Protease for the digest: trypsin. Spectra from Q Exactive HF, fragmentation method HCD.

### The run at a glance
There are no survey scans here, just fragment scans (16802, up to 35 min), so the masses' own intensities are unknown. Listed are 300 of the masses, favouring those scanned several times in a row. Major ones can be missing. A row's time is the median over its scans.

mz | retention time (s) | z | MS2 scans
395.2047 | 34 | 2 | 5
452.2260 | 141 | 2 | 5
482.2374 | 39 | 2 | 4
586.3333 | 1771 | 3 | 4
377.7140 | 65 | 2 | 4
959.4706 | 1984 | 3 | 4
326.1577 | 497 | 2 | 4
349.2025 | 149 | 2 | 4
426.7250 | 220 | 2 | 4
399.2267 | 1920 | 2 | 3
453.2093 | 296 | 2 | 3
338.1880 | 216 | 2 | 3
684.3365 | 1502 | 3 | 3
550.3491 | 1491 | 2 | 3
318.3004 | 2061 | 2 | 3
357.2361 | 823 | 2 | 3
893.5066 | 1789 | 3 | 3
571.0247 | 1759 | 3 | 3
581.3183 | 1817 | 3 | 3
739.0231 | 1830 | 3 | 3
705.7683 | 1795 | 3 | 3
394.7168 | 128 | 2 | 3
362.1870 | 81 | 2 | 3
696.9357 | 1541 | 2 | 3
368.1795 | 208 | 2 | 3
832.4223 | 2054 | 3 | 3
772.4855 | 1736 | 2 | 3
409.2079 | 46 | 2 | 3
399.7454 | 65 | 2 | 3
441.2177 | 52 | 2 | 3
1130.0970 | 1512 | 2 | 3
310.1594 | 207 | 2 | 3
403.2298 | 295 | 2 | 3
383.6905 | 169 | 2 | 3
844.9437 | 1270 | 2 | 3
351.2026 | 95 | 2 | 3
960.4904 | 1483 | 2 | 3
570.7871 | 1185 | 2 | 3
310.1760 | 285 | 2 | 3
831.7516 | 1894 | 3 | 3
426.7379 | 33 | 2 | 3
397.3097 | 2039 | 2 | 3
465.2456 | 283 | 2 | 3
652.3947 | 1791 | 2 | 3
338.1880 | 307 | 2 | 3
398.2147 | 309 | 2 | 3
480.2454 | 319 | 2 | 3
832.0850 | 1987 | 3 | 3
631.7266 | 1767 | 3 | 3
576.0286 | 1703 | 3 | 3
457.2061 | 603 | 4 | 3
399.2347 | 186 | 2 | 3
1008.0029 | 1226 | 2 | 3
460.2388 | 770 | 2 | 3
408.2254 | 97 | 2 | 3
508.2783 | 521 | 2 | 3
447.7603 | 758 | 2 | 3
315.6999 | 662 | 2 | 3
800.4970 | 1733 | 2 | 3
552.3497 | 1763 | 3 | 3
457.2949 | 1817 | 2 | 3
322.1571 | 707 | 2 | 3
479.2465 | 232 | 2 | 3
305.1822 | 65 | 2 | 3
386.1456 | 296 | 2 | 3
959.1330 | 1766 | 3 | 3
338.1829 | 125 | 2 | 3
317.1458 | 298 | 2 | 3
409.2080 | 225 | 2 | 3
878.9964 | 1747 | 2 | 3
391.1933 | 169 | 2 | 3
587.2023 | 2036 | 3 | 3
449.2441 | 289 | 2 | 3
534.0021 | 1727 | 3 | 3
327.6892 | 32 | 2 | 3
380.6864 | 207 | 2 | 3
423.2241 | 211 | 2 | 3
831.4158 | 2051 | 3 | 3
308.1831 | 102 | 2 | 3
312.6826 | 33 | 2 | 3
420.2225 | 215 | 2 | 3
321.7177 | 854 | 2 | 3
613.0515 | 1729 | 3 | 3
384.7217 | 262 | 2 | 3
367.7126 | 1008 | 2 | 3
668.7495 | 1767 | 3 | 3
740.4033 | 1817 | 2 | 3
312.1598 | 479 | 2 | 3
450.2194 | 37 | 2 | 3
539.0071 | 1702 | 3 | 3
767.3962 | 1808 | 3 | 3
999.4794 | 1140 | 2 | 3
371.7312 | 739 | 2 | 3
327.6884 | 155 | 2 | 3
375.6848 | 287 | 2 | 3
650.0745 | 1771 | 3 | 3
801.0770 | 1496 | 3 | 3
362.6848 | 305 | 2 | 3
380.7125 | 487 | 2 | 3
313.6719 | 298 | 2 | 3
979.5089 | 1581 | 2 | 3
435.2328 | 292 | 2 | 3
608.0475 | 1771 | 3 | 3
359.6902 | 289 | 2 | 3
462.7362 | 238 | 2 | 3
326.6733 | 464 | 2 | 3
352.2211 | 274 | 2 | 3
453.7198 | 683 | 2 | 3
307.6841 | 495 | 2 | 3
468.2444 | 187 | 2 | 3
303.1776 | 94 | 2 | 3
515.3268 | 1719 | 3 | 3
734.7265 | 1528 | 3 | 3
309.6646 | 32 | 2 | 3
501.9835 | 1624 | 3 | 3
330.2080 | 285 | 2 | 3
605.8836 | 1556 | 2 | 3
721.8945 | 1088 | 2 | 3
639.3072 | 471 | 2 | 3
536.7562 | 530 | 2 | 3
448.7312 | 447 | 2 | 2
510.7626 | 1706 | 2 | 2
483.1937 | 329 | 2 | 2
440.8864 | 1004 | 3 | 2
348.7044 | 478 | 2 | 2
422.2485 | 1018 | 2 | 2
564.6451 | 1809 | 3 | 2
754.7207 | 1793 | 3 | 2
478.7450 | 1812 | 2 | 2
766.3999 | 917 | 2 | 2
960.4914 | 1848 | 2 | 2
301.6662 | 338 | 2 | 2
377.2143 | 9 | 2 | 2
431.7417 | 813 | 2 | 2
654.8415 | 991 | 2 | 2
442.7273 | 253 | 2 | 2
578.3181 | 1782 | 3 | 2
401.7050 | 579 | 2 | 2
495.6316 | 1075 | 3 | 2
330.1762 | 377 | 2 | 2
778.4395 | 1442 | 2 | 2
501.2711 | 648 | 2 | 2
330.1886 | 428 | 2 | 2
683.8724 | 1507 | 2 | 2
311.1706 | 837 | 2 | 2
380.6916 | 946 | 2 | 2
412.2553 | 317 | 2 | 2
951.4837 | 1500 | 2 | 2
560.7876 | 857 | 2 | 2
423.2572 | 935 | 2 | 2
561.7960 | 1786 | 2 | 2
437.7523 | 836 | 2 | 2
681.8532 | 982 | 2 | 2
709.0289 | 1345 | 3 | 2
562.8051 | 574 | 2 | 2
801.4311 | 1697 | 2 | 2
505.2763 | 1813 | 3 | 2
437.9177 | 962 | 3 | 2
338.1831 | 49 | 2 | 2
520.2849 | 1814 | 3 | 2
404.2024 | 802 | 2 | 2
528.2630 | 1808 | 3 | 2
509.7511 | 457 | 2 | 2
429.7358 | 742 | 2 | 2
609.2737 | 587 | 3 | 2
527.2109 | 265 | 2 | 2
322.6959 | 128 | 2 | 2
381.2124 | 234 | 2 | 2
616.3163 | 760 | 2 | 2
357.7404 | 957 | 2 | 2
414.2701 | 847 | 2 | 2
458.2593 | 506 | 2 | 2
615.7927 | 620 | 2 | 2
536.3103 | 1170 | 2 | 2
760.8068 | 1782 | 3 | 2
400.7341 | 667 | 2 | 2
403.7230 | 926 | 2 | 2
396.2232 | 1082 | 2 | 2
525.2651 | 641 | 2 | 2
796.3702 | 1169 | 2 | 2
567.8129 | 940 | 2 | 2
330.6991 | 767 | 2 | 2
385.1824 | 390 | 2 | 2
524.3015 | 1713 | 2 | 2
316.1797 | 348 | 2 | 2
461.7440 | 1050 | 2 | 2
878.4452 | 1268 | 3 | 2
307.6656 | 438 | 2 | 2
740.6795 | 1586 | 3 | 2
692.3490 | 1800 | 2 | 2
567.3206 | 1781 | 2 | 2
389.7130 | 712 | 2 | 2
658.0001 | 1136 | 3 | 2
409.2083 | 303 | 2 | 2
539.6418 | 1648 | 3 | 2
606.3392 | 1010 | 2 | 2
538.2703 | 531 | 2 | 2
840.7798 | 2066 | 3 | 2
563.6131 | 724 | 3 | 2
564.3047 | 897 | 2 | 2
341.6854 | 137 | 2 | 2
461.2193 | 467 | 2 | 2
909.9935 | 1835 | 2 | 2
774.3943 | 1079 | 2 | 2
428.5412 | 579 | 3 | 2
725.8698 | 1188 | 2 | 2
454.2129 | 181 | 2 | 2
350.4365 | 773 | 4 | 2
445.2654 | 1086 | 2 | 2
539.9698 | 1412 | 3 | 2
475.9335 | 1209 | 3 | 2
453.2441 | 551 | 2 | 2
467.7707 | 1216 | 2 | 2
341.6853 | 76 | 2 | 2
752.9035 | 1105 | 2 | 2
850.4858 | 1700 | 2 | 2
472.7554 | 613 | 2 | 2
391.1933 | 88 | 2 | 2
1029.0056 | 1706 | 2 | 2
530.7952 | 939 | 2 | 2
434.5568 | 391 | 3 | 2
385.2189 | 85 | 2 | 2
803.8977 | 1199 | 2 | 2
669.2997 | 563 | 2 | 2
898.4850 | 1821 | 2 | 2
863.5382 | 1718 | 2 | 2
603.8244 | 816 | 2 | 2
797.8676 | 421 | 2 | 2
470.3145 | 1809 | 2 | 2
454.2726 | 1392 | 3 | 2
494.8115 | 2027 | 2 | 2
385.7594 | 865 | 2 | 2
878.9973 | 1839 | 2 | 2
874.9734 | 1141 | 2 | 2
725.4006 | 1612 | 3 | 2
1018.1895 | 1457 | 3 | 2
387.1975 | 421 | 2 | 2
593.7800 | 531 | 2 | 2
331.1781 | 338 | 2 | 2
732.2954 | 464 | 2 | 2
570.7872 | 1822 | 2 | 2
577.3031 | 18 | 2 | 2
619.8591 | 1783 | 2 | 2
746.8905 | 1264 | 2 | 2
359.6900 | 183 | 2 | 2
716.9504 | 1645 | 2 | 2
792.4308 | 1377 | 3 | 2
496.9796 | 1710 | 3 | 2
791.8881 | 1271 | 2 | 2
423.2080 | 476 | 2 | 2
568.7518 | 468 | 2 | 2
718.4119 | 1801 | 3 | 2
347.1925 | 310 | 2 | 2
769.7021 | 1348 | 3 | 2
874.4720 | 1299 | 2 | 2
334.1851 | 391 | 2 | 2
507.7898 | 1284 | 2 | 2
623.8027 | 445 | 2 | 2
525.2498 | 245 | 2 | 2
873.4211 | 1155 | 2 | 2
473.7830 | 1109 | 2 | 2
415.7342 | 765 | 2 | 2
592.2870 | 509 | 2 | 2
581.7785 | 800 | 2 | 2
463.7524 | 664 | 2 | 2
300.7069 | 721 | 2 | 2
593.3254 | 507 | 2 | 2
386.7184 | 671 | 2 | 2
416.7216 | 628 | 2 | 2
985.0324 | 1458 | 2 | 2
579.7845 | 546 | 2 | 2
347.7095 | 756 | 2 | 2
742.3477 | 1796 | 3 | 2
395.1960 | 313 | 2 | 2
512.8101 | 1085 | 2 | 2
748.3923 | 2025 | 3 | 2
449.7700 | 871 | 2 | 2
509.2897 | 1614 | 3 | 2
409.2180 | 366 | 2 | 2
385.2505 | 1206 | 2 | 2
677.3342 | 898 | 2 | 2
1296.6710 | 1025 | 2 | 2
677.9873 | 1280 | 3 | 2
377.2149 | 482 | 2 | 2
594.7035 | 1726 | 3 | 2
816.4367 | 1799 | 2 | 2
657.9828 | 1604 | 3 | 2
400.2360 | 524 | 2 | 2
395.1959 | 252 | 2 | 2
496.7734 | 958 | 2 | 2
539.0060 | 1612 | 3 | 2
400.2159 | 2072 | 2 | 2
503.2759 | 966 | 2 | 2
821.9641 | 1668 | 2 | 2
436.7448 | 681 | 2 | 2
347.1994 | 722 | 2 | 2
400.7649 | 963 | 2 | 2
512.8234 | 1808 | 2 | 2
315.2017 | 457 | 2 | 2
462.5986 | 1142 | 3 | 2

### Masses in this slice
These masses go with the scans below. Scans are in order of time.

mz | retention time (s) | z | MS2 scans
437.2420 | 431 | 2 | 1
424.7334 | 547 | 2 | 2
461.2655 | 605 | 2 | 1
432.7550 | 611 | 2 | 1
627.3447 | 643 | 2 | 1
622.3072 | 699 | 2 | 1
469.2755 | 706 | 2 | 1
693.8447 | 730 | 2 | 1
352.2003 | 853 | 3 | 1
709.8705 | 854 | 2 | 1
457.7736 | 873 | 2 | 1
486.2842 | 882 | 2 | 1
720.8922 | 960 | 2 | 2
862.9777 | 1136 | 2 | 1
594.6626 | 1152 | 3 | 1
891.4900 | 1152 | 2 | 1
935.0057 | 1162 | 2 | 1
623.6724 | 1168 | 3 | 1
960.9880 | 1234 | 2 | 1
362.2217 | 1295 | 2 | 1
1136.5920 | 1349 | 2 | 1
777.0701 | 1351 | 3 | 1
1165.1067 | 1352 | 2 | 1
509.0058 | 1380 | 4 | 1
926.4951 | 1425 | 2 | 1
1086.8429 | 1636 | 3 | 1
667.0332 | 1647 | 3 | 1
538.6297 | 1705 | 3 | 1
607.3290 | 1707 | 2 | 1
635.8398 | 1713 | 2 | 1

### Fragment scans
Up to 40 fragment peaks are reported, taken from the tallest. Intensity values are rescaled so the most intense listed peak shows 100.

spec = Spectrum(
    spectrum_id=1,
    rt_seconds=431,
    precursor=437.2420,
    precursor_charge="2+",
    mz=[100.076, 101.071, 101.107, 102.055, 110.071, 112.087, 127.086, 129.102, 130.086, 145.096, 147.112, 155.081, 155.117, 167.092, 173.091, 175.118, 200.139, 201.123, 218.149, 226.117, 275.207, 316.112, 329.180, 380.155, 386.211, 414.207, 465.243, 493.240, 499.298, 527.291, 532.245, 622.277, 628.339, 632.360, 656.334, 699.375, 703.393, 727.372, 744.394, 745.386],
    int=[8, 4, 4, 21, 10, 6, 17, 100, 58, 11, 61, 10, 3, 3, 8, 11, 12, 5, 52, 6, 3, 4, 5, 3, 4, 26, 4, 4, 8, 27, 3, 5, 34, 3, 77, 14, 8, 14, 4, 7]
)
Top candidate: (+57.02)-RAELEAK
Confidence: 0.50
Next best: RAE(+57.02)LEAK (confidence 0.05)
Positional isomers that this scan does not fully resolve.
Ion assignments, taking the likeliest candidate:
ion	m/z
immonium K	101.107
immonium E	102.055
immonium R-NH3	112.087
y1-H2O	129.102
y1-NH3	130.086
y1	147.112
y2-H2O	200.139
y2-NH3	201.123
y2	218.149
y3-H2O	329.180
a3	386.211
b3	414.207
a4	499.298
b4	527.291
a5	628.339
b5	656.334
a6	699.375
b6	727.372

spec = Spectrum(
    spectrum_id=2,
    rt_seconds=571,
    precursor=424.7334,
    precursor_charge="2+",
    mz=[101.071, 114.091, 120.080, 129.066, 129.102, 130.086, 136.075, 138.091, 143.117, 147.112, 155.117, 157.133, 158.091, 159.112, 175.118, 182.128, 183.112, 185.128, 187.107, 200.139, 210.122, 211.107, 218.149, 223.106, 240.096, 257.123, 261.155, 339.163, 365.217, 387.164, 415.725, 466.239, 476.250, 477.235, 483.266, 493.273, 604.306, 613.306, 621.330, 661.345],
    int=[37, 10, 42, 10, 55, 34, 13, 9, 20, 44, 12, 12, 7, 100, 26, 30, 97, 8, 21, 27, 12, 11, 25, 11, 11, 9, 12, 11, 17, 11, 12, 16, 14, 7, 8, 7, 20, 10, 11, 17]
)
Top candidate: QVQQFAK
Confidence: 0.99
Ion assignments:
ion	m/z
a1	101.071
immonium F	120.080
y1-H2O	129.102
y1-NH3	130.086
y1	147.112
a2	200.139
b2-H2O	210.122
b2-NH3	211.107
y2	218.149
int. QQ	257.123
b3-NH3	339.163
y3	365.217
p-H2O²⁺	415.725
b4-H2O	466.239
y4-NH3	476.250
y4	493.273
y5-NH3	604.306
b5-H2O	613.306
y5	621.330

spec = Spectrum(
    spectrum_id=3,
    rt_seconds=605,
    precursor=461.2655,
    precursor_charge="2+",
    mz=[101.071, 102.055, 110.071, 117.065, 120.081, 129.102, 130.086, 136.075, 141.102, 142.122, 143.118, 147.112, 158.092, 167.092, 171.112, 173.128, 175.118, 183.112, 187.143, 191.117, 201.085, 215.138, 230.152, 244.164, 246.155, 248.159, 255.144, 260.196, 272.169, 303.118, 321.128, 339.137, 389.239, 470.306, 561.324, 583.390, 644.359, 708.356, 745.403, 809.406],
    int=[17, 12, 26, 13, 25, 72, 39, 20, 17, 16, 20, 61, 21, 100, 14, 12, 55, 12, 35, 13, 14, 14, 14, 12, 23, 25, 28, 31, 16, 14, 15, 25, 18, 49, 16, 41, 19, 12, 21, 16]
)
Top candidate: GSH(+57.02)IVVPR
Confidence: 0.70
Ion assignments:
ion	m/z
immonium H	110.071
a2	117.065
y1-NH3	158.092
y1	175.118
y2-NH3	255.144
y2	272.169
b3-H2O	321.128
b3	339.137
y6²⁺	389.239
y4	470.306
y5	583.390

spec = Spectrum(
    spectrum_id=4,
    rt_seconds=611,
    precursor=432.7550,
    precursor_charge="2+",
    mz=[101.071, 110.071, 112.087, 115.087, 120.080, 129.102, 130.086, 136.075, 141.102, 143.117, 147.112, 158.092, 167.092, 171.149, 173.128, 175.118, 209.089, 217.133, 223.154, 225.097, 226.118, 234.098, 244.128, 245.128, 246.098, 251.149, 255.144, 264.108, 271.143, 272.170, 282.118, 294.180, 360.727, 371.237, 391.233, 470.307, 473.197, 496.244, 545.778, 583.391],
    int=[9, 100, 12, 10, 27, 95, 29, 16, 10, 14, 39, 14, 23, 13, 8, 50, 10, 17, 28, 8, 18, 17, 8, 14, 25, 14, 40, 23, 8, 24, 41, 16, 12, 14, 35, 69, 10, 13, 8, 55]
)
Top candidate: GSHIVVPR
Confidence: 0.99
Ion assignments:
ion	m/z
immonium H	110.071
immonium R-NH3	112.087
y1-NH3	158.092
y1	175.118
int. HI-CO	223.154
int. SH	225.097
int. HI	251.149
y2-NH3	255.144
b3-H2O	264.108
y2	272.170
b3	282.118
y6²⁺	360.727
y3	371.237
y4	470.307
y5	583.391

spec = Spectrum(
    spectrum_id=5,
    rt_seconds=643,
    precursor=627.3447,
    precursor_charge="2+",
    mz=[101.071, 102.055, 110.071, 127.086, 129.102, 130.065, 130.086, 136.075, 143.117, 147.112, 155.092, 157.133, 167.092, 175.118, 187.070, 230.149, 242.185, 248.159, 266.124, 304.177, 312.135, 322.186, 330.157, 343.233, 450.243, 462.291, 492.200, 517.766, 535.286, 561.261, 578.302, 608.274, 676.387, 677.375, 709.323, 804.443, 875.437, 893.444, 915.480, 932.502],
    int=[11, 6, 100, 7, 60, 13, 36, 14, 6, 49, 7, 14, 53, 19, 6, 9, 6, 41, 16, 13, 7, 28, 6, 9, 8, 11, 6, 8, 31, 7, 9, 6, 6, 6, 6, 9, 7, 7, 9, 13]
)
Top candidate: ALHQQVDTLTK
Confidence: 0.99
Ion assignments:
ion	m/z
immonium Q	101.071
immonium H	110.071
y1-H2O	129.102
y1-NH3	130.086
y1	147.112
a2	157.133
y2-H2O	230.149
y2	248.159
int. HQ	266.124
b3-H2O	304.177
b3	322.186
y3-H2O	343.233
b4	450.243
y4	462.291
y9²⁺	535.286
b5	578.302
y6	676.387
b6	677.375
y7	804.443
b8-H2O	875.437
b8	893.444
y8-NH3	915.480
y8	932.502

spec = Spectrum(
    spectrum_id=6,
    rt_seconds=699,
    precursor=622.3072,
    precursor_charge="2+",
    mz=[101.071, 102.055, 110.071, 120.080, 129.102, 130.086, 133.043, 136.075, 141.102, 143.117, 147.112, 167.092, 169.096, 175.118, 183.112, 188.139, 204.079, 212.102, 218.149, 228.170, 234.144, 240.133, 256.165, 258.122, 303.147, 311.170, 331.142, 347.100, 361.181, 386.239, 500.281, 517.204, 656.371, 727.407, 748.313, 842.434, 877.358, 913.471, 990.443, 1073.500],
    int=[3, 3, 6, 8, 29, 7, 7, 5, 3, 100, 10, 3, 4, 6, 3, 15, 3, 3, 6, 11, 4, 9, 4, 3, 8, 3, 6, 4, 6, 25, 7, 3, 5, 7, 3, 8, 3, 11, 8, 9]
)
Top candidate: (+57.02)-IC(+57.02)ADAGVNPAAK
Confidence: 0.90
Ion assignments:
ion	m/z
y1-H2O	129.102
y1-NH3	130.086
immonium C(cam)	133.043
int. PA-CO	141.102
a1	143.117
y1	147.112
int. PA	169.096
int. NP	212.102
y2	218.149
int. PAA	240.133
a2	303.147
int. VNP	311.170
b2	331.142
int. C(+57.02)AD	347.100
y4	386.239
y5	500.281
b4	517.204
y7	656.371
y8	727.407
y9	842.434
y10	913.471
y11	1073.500

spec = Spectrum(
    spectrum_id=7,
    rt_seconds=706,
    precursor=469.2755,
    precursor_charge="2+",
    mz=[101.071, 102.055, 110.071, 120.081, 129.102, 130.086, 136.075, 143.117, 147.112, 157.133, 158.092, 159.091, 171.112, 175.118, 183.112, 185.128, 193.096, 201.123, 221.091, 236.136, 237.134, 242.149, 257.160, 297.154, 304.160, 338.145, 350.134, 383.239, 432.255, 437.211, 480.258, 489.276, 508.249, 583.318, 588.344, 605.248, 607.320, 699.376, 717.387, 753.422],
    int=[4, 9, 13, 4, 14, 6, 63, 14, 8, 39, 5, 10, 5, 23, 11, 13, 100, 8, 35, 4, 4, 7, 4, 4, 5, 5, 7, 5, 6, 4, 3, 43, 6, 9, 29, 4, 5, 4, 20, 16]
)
Top candidate: ALGIAEHVK
Confidence: 0.98
Ion assignments:
ion	m/z
immonium E	102.055
immonium H	110.071
y1-H2O	129.102
y1-NH3	130.086
y1	147.112
a2	157.133
b2	185.128
b3	242.149
int. AEH	338.145
y3	383.239
int. AEHV	437.211
y5	583.318
y7	753.422
Looks chimeric with: GYEVGGTVR/2 at m/z 469.24, with y1 175.118, b2 221.091, b3 350.134, y4 432.255, y5 489.276, y6 588.344, y7 717.387

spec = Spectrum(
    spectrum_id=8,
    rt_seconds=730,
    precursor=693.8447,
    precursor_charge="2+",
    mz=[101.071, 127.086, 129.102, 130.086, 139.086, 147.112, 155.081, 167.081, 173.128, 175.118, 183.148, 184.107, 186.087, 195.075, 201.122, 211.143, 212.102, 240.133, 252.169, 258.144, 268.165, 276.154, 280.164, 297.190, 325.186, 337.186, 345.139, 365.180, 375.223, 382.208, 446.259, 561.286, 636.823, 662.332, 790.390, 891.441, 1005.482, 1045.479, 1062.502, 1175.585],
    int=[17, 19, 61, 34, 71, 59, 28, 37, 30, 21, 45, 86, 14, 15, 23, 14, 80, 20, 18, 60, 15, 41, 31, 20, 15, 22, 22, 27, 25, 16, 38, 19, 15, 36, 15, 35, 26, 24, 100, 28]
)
Top candidate: (+57.02)-GPLGNTQTDAVEK
Confidence: 0.85
Ion assignments:
ion	m/z
immonium Q	101.071
y1-H2O	129.102
y1-NH3	130.086
y1	147.112
int. PL-CO	183.148
a2	184.107
int. PL	211.143
b2	212.102
y2-H2O	258.144
int. PLG	268.165
y2	276.154
a3	297.190
b3	325.186
int. QTD	345.139
y3	375.223
b4	382.208
y4	446.259
y5	561.286
y12²⁺	636.823
y6	662.332
y7	790.390
y8	891.441
y9	1005.482
y10-NH3	1045.479
y10	1062.502
y11	1175.585

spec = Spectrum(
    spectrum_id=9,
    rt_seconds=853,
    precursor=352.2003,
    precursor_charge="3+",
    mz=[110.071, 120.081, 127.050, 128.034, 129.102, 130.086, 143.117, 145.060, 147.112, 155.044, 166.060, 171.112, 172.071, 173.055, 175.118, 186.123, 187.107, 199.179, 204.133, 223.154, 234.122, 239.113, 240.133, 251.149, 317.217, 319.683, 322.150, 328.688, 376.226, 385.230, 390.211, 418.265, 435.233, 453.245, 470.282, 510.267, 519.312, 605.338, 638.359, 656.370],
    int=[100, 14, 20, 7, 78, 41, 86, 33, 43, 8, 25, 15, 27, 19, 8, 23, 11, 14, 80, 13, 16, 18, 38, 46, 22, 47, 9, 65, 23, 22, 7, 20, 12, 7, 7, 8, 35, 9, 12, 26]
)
Top candidate: N(+0.98)GIIHTTIGK
Confidence: 0.98
Ion assignments:
ion	m/z
immonium H	110.071
y1-H2O	129.102
y1-NH3	130.086
int. GI-CO	143.117
a2	145.060
y1	147.112
b2-H2O	155.044
int. GI	171.112
b2	173.055
y2-H2O	186.123
y2-NH3	187.107
y2	204.133
int. IH-CO	223.154
int. HT	239.113
int. IH	251.149
y3	317.217
y6-H2O²⁺	319.683
y6²⁺	328.688
y7-H2O²⁺	376.226
y7²⁺	385.230
y4	418.265
int. IHTT	453.245
y9²⁺	470.282
y5	519.312
y6-H2O	638.359
y6	656.370

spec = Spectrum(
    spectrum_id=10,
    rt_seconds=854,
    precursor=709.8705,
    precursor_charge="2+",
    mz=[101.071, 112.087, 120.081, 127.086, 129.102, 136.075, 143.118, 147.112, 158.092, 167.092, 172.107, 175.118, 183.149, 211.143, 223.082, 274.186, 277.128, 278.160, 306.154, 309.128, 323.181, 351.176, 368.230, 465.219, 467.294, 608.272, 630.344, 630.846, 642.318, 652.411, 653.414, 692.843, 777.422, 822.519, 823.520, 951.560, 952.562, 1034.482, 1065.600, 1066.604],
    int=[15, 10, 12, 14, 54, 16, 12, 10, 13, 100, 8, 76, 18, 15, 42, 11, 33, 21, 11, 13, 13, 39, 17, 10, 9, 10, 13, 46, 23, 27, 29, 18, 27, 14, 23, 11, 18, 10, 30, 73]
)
Top candidate: (+57.02)-RAELDAYSAPIR
Confidence: 0.25
Next best: RAE(+57.02)LDAYSAPIR (confidence 0.05)
Positional isomers that this scan does not fully resolve.
Ion assignments, taking the likeliest candidate:
ion	m/z
immonium R-NH3	112.087
immonium Y	136.075
y1-NH3	158.092
y1	175.118
y3-NH3	368.230
b5	642.318
y7	777.422
b9	1034.482

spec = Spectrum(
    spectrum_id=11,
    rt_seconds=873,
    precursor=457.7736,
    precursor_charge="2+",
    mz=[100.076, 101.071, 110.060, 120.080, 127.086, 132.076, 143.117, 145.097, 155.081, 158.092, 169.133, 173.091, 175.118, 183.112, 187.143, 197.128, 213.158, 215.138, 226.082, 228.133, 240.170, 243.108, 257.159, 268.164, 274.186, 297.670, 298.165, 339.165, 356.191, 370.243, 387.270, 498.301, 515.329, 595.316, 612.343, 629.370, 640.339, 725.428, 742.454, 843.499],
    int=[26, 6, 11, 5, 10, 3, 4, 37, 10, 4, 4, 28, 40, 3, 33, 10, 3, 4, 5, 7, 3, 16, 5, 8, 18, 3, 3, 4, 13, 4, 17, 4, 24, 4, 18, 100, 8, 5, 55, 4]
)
Top candidate: ATINQLVR
Confidence: 0.99
Ion assignments:
ion	m/z
immonium Q	101.071
a2	145.097
b2-H2O	155.081
y1-NH3	158.092
b2	173.091
y1	175.118
int. TI-CO	187.143
int. TI-H2O	197.128
int. LV	213.158
int. TI	215.138
int. IN	228.133
int. NQ	243.108
y2-NH3	257.159
b3-H2O	268.164
y2	274.186
int. INQ	356.191
y3-NH3	370.243
y3	387.270
y4-NH3	498.301
y4	515.329
y5-NH3	612.343
y5	629.370
y6-NH3	725.428
y6	742.454
y7	843.499

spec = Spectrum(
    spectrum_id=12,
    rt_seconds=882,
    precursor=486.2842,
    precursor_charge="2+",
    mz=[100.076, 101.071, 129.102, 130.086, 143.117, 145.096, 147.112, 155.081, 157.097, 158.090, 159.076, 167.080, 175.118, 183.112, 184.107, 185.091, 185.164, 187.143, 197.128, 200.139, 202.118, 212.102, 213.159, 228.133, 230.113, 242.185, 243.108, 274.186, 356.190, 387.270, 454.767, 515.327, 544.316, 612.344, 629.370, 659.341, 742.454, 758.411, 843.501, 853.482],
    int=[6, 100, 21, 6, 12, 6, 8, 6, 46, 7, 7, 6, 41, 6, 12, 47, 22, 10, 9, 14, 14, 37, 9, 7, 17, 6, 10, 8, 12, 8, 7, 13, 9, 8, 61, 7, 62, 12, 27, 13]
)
Relative to scan 11, the neutral mass is about 57.02 Da heavier. Recurring here: scan 11's y1, y2, y3, y4, y5, y6 and y7. Shifted by that mass: that scan's b2 to 230.113.
Top candidate: (+57.02)-ATINQLVR
Confidence: 0.90
Ion assignments:
ion	m/z
a1	101.071
y1-NH3	158.090
y1	175.118
int. LV-CO	185.164
int. IN-CO	200.139
a2	202.118
b2-H2O	212.102
int. LV	213.159
int. IN	228.133
b2	230.113
int. NQ	243.108
y2	274.186
int. INQ	356.190
y3	387.270
y4	515.327
y5-NH3	612.344
y5	629.370
y6	742.454
y7	843.501

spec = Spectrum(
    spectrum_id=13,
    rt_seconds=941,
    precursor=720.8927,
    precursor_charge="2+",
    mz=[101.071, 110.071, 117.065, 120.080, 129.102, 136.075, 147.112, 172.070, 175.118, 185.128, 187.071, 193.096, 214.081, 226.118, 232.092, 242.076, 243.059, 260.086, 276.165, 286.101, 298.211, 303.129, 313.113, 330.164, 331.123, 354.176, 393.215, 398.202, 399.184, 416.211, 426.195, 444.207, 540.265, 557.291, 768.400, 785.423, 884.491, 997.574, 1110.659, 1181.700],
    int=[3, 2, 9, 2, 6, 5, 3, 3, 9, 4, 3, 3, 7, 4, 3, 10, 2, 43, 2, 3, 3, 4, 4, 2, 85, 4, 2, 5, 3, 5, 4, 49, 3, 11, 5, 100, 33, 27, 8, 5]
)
Top candidate: (+57.02)-SDALLVPQQGVTR
Confidence: 0.65
Next best: SD(+57.02)ALLVPQQGVTR (confidence 0.05)
Positional isomers that this scan does not fully resolve.
Ion assignments, taking the likeliest candidate:
ion	m/z
immonium Q	101.071
a1	117.065
y1	175.118
int. AL	185.128
int. DA	187.071
int. PQ	226.118
a2	232.092
b2-H2O	242.076
b2	260.086
y2	276.165
int. ALL	298.211
a3	303.129
b3-H2O	313.113
b3	331.123
int. PQQ	354.176
y7²⁺	393.215
a4	416.211
b4-H2O	426.195
b4	444.207
b5	557.291
y7-NH3	768.400
y7	785.423
y8	884.491
y9	997.574
y10	1110.659
y11	1181.700

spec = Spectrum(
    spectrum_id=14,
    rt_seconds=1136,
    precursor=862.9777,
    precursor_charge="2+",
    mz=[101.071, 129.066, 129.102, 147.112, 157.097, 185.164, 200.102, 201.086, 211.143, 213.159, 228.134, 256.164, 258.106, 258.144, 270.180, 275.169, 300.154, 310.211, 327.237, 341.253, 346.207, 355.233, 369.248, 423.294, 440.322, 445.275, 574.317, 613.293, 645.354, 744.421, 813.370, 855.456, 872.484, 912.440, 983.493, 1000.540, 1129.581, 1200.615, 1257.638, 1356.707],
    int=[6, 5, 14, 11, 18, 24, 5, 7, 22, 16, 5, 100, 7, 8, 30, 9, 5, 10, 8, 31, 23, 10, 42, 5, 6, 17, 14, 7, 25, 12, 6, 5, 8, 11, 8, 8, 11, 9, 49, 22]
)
Top candidate: VGVIVGAEQQVAEVAQK
Confidence: 0.99
Ion assignments:
ion	m/z
immonium Q	101.071
int. GA	129.066
a2	129.102
y1	147.112
b2	157.097
int. VI-CO	185.164
int. AQ	200.102
int. AE	201.086
int. VI	213.159
int. QV	228.134
b3	256.164
int. EQ	258.106
y2-NH3	258.144
int. GVI	270.180
y2	275.169
int. VAE	300.154
a4	341.253
y3	346.207
b4	369.248
y4	445.275
y5	574.317
y6	645.354
y7	744.421
y8-NH3	855.456
y8	872.484
y9	1000.540
y10	1129.581
y11	1200.615
y12	1257.638
y13	1356.707

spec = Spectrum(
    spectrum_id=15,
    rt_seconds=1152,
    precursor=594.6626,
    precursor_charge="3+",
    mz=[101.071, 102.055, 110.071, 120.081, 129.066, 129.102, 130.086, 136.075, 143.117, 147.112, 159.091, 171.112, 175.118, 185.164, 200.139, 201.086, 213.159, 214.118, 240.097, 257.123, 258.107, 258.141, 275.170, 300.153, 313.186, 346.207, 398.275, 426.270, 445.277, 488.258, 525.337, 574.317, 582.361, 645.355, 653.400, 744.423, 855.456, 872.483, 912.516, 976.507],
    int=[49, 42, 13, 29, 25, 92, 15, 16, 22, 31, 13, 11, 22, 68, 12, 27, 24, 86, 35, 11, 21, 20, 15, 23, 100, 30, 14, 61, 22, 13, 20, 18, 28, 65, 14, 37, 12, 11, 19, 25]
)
Relative to scan 14, this peptide measures about 57.03 Da heavier. Recurring here: that scan's y1, y2, y3, y4, y5, y6, y7 and y8. Shifted by that mass: scan 14's b2 to 214.118, b3 to 313.186, b4 to 426.270.
Top candidate: (+57.02)-VGVIVGAEQQVAEVAQK
Confidence: 0.75
Ion assignments:
ion	m/z
immonium Q	101.071
immonium E	102.055
int. GA	129.066
a1	129.102
y1-NH3	130.086
int. VA-CO	143.117
y1	147.112
int. VA	171.112
int. VI-CO	185.164
int. AE	201.086
int. VI	213.159
b2	214.118
int. EQ-H2O	240.097
int. QQ	257.123
int. EQ	258.107
y2-NH3	258.141
y2	275.170
int. VAE	300.153
b3	313.186
y3	346.207
a4	398.275
b4	426.270
y4	445.277
b5	525.337
y5	574.317
b6	582.361
y6	645.355
b7	653.400
y7	744.423
y8-NH3	855.456
y8	872.483

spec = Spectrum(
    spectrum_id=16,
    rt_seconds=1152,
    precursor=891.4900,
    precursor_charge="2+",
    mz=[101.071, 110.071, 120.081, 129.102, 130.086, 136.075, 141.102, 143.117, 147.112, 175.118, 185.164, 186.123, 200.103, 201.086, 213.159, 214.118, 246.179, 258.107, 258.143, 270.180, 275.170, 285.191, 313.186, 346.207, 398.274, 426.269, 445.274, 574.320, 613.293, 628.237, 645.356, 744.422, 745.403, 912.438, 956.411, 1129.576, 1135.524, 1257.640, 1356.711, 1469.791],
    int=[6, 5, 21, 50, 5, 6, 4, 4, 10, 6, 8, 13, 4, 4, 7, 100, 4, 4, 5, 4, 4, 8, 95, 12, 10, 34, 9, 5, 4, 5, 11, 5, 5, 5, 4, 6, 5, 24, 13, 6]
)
Compared with scan 14, this peptide measures about 57.02 Da heavier. Recurring here: scan 14's y3, y4, y5, y6, y7, y10, y12 and y13. Moved by the same mass: scan 14's b2 to 214.118, b3 to 313.186, b4 to 426.269.
Top candidate: (+57.02)-VGVIVGAEQQVAEVAQK
Confidence: 0.75
Ion assignments:
ion	m/z
immonium Q	101.071
a1	129.102
y1-NH3	130.086
y1	147.112
int. VI-CO	185.164
a2	186.123
int. AQ	200.103
int. AE	201.086
int. VI	213.159
b2	214.118
int. EQ	258.107
y2-NH3	258.143
int. GVI	270.180
y2	275.170
a3	285.191
b3	313.186
y3	346.207
a4	398.274
b4	426.269
y4	445.274
y5	574.320
y6	645.356
y7	744.422
y10	1129.576
y12	1257.640
y13	1356.711
y14	1469.791

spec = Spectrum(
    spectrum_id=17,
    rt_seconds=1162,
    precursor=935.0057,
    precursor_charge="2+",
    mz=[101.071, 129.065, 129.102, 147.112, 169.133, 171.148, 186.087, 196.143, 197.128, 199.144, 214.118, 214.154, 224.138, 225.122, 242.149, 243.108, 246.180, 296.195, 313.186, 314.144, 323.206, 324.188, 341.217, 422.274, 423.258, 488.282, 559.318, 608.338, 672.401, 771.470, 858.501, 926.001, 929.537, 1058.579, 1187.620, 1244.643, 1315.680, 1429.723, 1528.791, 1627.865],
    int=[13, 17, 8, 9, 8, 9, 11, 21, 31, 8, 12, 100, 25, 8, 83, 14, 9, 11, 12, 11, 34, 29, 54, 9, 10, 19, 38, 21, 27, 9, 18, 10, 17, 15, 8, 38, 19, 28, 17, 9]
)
Top candidate: QIVVNAGEEASVIANQVK
Confidence: 0.99
Ion assignments:
ion	m/z
a1	101.071
int. AG	129.065
y1-H2O	129.102
y1	147.112
int. VV-CO	171.148
int. NA	186.087
int. VV	199.144
int. VN	214.118
a2	214.154
b2-H2O	224.138
b2-NH3	225.122
b2	242.149
int. NQ	243.108
y2	246.180
int. VVN	313.186
int. ANQ	314.144
b3-H2O	323.206
b3-NH3	324.188
b3	341.217
b4-H2O	422.274
b4-NH3	423.258
y4	488.282
y5	559.318
b6-NH3	608.338
y6	672.401
y7	771.470
y8	858.501
p-H2O²⁺	926.001
y9	929.537
y10	1058.579
y11	1187.620
y12	1244.643
y13	1315.680
y14	1429.723
y15	1528.791
y16	1627.865

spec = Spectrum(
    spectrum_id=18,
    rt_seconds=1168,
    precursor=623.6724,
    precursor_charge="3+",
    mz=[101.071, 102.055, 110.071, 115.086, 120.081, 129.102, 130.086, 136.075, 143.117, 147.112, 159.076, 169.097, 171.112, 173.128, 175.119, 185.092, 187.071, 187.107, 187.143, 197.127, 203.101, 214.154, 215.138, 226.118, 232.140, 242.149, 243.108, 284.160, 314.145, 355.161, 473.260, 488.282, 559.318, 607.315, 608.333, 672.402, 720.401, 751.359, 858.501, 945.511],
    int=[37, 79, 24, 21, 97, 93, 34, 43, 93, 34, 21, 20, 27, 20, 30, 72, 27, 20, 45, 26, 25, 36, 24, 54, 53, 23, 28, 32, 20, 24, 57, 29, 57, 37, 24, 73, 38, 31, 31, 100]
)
Same neutral mass as scan 17, at another charge and at about the same time. The peaks in common include scan 17's b2, y1, y4, y5, y6 and y8.
Top candidate: QIVVNAGEEASVIANQVK
Confidence: 0.90
Ion assignments:
ion	m/z
a1	101.071
immonium E	102.055
y1-H2O	129.102
y1-NH3	130.086
y1	147.112
a2	214.154
b2	242.149
int. NAG	243.108
int. ANQ	314.145
y4	488.282
y5	559.318
b6-NH3	608.333
y6	672.402
y8	858.501

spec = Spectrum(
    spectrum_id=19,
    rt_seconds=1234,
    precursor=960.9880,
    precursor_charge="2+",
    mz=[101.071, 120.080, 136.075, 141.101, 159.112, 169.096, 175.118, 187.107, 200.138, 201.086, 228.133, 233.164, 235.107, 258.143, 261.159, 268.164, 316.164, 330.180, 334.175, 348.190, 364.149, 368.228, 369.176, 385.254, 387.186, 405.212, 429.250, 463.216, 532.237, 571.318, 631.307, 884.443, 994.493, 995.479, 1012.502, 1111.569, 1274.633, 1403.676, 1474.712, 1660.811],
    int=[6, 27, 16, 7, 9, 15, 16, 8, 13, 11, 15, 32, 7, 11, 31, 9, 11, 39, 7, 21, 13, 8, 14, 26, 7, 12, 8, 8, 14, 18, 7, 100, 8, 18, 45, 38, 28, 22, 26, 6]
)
Top candidate: IFSVAEYVQPSEGEPIR
Confidence: 0.99
Ion assignments:
ion	m/z
immonium Q	101.071
immonium F	120.080
immonium Y	136.075
int. SV-CO	159.112
int. SV-H2O	169.096
y1	175.118
int. SV	187.107
int. VQ-CO	200.138
int. AE	201.086
int. VQ	228.133
a2	233.164
int. FS	235.107
int. SVA	258.143
b2	261.159
int. FSV-H2O	316.164
b3-H2O	330.180
int. FSV	334.175
b3	348.190
int. AEY	364.149
y3-NH3	368.228
y3	385.254
int. SVAE	387.186
int. FSVA	405.212
b4-H2O	429.250
int. VAEY	463.216
y5	571.318
y8	884.443
y9-H2O	994.493
y9-NH3	995.479
y9	1012.502
y10	1111.569
y11	1274.633
y12	1403.676
y13	1474.712
y15	1660.811

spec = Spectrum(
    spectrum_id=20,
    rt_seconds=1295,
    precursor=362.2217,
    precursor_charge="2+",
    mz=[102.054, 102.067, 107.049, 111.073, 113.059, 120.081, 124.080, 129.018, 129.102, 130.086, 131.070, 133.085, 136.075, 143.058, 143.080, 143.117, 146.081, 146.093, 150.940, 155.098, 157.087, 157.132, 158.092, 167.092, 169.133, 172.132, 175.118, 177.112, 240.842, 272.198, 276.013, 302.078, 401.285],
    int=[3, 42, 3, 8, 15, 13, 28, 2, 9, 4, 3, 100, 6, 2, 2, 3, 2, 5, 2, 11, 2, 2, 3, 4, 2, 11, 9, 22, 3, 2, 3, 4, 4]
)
Top candidate: unidentified

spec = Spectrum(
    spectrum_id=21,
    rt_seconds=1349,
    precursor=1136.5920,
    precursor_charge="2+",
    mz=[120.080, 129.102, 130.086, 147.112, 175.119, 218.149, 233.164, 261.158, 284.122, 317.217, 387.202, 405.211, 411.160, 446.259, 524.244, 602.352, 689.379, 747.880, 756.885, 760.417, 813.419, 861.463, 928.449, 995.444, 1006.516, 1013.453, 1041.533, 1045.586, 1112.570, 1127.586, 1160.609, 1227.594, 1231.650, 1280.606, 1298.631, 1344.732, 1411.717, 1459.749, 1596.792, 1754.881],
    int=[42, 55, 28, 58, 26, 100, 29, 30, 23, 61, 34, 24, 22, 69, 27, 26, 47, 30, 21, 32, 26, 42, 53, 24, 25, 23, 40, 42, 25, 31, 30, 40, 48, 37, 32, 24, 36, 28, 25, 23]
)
Top candidate: LFGSIGTHDIADALTASGVEVAK
Confidence: 0.99
Ion assignments:
ion	m/z
immonium F	120.080
y1-H2O	129.102
y1-NH3	130.086
y1	147.112
y2	218.149
a2	233.164
b2	261.158
y3	317.217
b4-H2O	387.202
b4	405.211
int. GTHD	411.160
y4	446.259
y6	602.352
y7	689.379
b15-H2O²⁺	747.880
b15²⁺	756.885
y8	760.417
b8	813.419
y9	861.463
b9	928.449
y21²⁺	1006.516
b10	1041.533
y11	1045.586
b11	1112.570
p-H2O²⁺	1127.586
y12	1160.609
b12	1227.594
y13	1231.650
b13	1298.631
y14	1344.732
b14	1411.717
y15	1459.749
y18	1754.881

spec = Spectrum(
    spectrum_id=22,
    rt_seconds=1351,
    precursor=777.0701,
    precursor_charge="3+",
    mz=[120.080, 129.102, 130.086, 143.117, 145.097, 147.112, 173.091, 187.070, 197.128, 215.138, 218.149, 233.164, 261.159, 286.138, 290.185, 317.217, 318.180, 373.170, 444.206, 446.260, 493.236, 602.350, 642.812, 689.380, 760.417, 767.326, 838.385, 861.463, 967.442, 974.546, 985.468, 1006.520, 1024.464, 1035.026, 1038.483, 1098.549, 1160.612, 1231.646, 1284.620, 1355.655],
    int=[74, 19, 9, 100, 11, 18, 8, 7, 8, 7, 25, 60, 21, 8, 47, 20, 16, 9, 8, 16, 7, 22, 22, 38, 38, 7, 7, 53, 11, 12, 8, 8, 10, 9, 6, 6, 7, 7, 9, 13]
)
Top candidate: unassigned

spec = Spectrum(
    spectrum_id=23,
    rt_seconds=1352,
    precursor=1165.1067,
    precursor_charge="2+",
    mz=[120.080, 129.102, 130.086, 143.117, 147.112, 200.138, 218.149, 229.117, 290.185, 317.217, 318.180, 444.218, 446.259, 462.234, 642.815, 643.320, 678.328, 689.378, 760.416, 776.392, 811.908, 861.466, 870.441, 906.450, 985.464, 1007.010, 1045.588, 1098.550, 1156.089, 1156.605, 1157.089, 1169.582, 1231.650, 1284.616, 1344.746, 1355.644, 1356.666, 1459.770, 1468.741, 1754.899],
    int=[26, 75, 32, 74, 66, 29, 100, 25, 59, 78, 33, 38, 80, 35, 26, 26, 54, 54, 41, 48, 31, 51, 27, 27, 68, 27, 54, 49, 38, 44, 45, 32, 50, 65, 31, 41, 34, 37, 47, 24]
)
Top candidate: (+57.02)-LFGSIGTHDIADALTASGVEVAK
Confidence: 0.45
Ion assignments:
ion	m/z
immonium F	120.080
y1-H2O	129.102
y1-NH3	130.086
a1	143.117
y1	147.112
y2-H2O	200.138
y2	218.149
int. DI	229.117
a2	290.185
y3	317.217
b2	318.180
b4-H2O	444.218
y4	446.259
b4	462.234
b12²⁺	642.815
b12²⁺ 13C	643.320
b13²⁺	678.328
y7	689.378
y8	760.416
b15-H2O²⁺	776.392
b16-H2O²⁺	811.908
y9	861.466
b8	870.441
b9	985.464
b20²⁺	1007.010
y11	1045.588
b10	1098.550
p-H2O²⁺	1156.089
p-NH3²⁺	1156.605
b11	1169.582
y13	1231.650
b12	1284.616
y14	1344.746
b13	1355.644
y15	1459.770
b14	1468.741
y18	1754.899

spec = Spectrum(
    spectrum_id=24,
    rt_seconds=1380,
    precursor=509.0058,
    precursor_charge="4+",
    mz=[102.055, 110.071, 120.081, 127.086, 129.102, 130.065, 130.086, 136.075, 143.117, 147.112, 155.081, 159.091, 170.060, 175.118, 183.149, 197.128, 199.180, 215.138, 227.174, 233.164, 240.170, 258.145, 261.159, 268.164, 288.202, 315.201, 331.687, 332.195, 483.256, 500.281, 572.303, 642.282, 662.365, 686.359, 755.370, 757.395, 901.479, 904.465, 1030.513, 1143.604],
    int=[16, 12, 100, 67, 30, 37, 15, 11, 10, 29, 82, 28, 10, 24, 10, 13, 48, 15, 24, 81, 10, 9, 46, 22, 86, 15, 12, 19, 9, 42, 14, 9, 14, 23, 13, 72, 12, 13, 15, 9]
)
Top candidate: WFEAQDLLDEAVEQALR
Confidence: 0.90
Ion assignments:
ion	m/z
immonium E	102.055
immonium F	120.081
immonium W	159.091
y1	175.118
y2	288.202
y10²⁺	572.303
y12²⁺	686.359
y9	1030.513
y10	1143.604

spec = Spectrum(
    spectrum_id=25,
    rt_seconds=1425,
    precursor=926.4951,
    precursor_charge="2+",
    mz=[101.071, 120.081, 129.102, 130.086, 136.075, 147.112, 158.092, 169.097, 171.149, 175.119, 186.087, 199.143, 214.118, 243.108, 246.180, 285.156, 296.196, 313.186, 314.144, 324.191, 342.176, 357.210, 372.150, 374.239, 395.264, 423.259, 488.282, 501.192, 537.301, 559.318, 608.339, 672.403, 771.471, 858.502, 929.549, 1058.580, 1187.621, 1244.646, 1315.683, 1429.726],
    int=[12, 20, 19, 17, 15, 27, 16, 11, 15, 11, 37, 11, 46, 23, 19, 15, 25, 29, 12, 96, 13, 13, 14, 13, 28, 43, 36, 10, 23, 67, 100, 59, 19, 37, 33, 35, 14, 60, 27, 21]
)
Relative to scan 18, this peptide measures about 17.02 Da lighter. The peaks in common include scan 18's y1, y4, y5, y6 and y8.
Top candidate: (-17.03)-QIVVNAGEEASVIANQVK
Confidence: 0.99
Ion assignments:
ion	m/z
immonium Q	101.071
y1-H2O	129.102
y1-NH3	130.086
y1	147.112
int. NA-CO	158.092
int. VV-CO	171.149
int. NA	186.087
int. VV	199.143
int. VN	214.118
int. NQ	243.108
y2	246.180
int. VNA	285.156
a3	296.196
int. VVN	313.186
int. ANQ	314.144
b3	324.191
int. NQV	342.176
y3-NH3	357.210
int. NAGE	372.150
y3	374.239
a4	395.264
b4	423.259
y4	488.282
b5	537.301
y5	559.318
b6	608.339
y6	672.403
y7	771.471
y8	858.502
y10	1058.580
y11	1187.621
y12	1244.646
y13	1315.683
y14	1429.726

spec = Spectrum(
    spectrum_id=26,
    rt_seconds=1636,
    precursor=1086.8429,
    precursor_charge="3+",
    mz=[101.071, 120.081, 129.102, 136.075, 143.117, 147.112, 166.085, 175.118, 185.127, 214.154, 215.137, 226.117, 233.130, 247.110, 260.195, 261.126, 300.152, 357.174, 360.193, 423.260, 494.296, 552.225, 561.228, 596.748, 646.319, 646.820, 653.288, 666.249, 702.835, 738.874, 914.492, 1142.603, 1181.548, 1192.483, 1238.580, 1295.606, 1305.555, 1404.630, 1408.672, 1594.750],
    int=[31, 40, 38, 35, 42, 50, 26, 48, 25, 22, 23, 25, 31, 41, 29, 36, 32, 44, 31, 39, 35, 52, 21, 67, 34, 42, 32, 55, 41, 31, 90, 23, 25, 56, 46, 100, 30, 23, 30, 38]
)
Top candidate: M(+15.99)FQQDPQTEAIVM(+15.99)IGEIGGSAEEEAAAYIK
Confidence: 0.90
Ion assignments:
ion	m/z
immonium Q	101.071
immonium F	120.081
y1-H2O	129.102
immonium Y	136.075
y1	147.112
int. AI	185.127
int. PQ	226.117
int. M(+15.99)I-CO	233.130
int. VM(+15.99)	247.110
y2	260.195
int. M(+15.99)I	261.126
int. IGE	300.152
int. GEIG	357.174
int. IVM(+15.99)	360.193
y3	423.260
y4	494.296
b5	666.249
y11	1181.548
b10	1192.483
y12	1238.580
y13	1295.606
b11	1305.555
b12	1404.630
y14	1408.672
y16	1594.750

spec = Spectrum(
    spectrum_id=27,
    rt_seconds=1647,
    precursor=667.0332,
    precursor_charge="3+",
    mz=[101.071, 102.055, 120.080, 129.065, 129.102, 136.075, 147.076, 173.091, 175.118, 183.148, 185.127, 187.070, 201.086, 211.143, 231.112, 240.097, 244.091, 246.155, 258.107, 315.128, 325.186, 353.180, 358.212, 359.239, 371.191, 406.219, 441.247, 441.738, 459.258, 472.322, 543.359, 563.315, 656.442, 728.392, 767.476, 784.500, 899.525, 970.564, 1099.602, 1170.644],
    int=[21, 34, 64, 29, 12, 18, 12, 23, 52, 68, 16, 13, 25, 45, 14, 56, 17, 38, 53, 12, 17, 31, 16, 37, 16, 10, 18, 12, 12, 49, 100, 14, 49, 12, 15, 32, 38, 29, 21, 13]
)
Top candidate: EQLPIFTAEADQLALLAR
Confidence: 0.99
Ion assignments:
ion	m/z
immonium Q	101.071
a1	102.055
immonium F	120.080
int. TA	173.091
y1	175.118
int. LP-CO	183.148
int. LA	185.127
int. AD	187.070
int. AE	201.086
int. LP	211.143
b2-H2O	240.097
int. DQ	244.091
y2	246.155
b2	258.107
int. ADQ	315.128
b3-H2O	353.180
int. PIF	358.212
y3	359.239
b3	371.191
int. PIFT	459.258
y4	472.322
y5	543.359
b5-H2O	563.315
y6	656.442
b6	728.392
y7-NH3	767.476
y7	784.500
y8	899.525
y9	970.564
y10	1099.602
y11	1170.644

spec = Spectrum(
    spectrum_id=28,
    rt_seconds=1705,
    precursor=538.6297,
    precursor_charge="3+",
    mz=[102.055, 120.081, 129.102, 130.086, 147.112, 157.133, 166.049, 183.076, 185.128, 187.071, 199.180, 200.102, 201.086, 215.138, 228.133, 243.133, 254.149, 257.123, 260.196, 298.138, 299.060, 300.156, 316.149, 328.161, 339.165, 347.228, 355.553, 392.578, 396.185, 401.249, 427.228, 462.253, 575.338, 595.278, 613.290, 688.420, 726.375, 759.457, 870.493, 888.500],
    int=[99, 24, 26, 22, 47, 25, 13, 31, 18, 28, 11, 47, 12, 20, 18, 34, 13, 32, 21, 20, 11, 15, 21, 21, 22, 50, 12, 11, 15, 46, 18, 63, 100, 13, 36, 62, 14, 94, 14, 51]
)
Top candidate: LGDTPEEILTRLEK
Confidence: 0.15
Next best: LGDTPEEIITRLEK (confidence 0.15)
The sequence fits with Ile and with Leu.
Ion assignments, taking the likeliest candidate:
ion	m/z
immonium E	102.055
y1-H2O	129.102
y1-NH3	130.086
y1	147.112
b6-H2O	595.278
b6	613.290
y6	759.457

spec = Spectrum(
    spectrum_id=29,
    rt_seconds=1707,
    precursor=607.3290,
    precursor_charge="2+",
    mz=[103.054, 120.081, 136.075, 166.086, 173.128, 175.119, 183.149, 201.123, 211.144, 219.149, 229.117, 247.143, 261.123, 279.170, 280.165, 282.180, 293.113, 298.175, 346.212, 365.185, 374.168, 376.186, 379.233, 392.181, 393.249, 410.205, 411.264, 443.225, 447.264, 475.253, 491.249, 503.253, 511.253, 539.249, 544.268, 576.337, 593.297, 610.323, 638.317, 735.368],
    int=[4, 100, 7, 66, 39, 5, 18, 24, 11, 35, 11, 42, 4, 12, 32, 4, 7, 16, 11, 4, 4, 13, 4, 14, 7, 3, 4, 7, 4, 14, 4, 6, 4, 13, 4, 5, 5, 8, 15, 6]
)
Top candidate: VFVEYPISIF
Confidence: 0.99
Ion assignments:
ion	m/z
immonium F	120.081
immonium Y	136.075
y1	166.086
int. IS-CO	173.128
int. PI-CO	183.149
int. IS	201.123
int. PI	211.144
a2	219.149
int. VE	229.117
b2	247.143
int. YP	261.123
y2	279.170
int. PIS-H2O	280.165
int. EY	293.113
int. PIS	298.175
b3	346.212
int. VEY-H2O	374.168
int. FVE	376.186
int. VEY	392.181
b4	475.253
int. EYPI	503.253
int. FVEY	539.249
y5	576.337
a5	610.323
b5	638.317
b6	735.368

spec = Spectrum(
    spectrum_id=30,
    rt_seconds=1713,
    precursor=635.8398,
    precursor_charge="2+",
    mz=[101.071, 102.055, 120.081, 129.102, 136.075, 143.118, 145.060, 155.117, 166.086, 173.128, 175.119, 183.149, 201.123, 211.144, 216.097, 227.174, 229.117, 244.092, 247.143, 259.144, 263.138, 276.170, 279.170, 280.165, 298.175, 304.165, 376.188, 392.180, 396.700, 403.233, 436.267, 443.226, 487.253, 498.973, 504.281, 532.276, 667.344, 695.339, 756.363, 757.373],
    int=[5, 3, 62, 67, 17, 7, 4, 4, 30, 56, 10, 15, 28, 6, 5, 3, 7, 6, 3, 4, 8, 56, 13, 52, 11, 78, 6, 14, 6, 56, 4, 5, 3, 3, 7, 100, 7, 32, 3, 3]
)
Against scan 29, the neutral mass is about 57.02 Da heavier. Shared peaks include that scan's y1 and y2. Shifted by that mass: scan 29's b2 to 304.165, b3 to 403.233, b4 to 532.276, b5 to 695.339.
Top candidate: (+57.02)-VFVEYPISIF
Confidence: 0.75
Ion assignments:
ion	m/z
immonium E	102.055
immonium F	120.081
a1	129.102
immonium Y	136.075
y1	166.086
int. IS-CO	173.128
int. PI-CO	183.149
int. IS	201.123
int. PI	211.144
int. VE	229.117
int. FV	247.143
a2	276.170
y2	279.170
int. PIS-H2O	280.165
int. PIS	298.175
b2	304.165
int. FVE	376.188
int. VEY	392.180
b3	403.233
a4	504.281
b4	532.276
a5	667.344
b5	695.339

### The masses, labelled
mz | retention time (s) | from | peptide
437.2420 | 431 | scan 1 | (+57.02)-RAELEAK (uncertain)
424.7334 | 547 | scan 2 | QVQQFAK
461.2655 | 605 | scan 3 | GSH(+57.02)IVVPR (uncertain)
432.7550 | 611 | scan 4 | GSHIVVPR
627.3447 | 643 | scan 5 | ALHQQVDTLTK
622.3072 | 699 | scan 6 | (+57.02)-IC(+57.02)ADAGVNPAAK
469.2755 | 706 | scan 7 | ALGIAEHVK
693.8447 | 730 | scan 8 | (+57.02)-GPLGNTQTDAVEK
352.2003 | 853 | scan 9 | N(+0.98)GIIHTTIGK
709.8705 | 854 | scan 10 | (+57.02)-RAELDAYSAPIR (only a guess)
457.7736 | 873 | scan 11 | ATINQLVR
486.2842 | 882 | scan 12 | (+57.02)-ATINQLVR
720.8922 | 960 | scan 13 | (+57.02)-SDALLVPQQGVTR (uncertain)
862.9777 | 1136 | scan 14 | VGVIVGAEQQVAEVAQK
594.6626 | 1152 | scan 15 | (+57.02)-VGVIVGAEQQVAEVAQK (uncertain)
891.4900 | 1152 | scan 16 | (+57.02)-VGVIVGAEQQVAEVAQK (uncertain)
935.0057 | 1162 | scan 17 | QIVVNAGEEASVIANQVK
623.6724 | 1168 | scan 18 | QIVVNAGEEASVIANQVK
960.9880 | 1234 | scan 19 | IFSVAEYVQPSEGEPIR
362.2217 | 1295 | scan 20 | unknown
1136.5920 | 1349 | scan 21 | LFGSIGTHDIADALTASGVEVAK
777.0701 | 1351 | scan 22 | unknown
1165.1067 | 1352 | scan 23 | (+57.02)-LFGSIGTHDIADALTASGVEVAK (only a guess)
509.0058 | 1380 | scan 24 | WFEAQDLLDEAVEQALR
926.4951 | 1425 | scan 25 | (-17.03)-QIVVNAGEEASVIANQVK
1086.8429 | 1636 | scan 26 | M(+15.99)FQQDPQTEAIVM(+15.99)IGEIGGSAEEEAAAYIK
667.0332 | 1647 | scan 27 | EQLPIFTAEADQLALLAR
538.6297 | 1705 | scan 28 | LGDTPEEILTRLEK (only a guess)
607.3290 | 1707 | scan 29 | VFVEYPISIF
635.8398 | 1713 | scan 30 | (+57.02)-VFVEYPISIF (uncertain)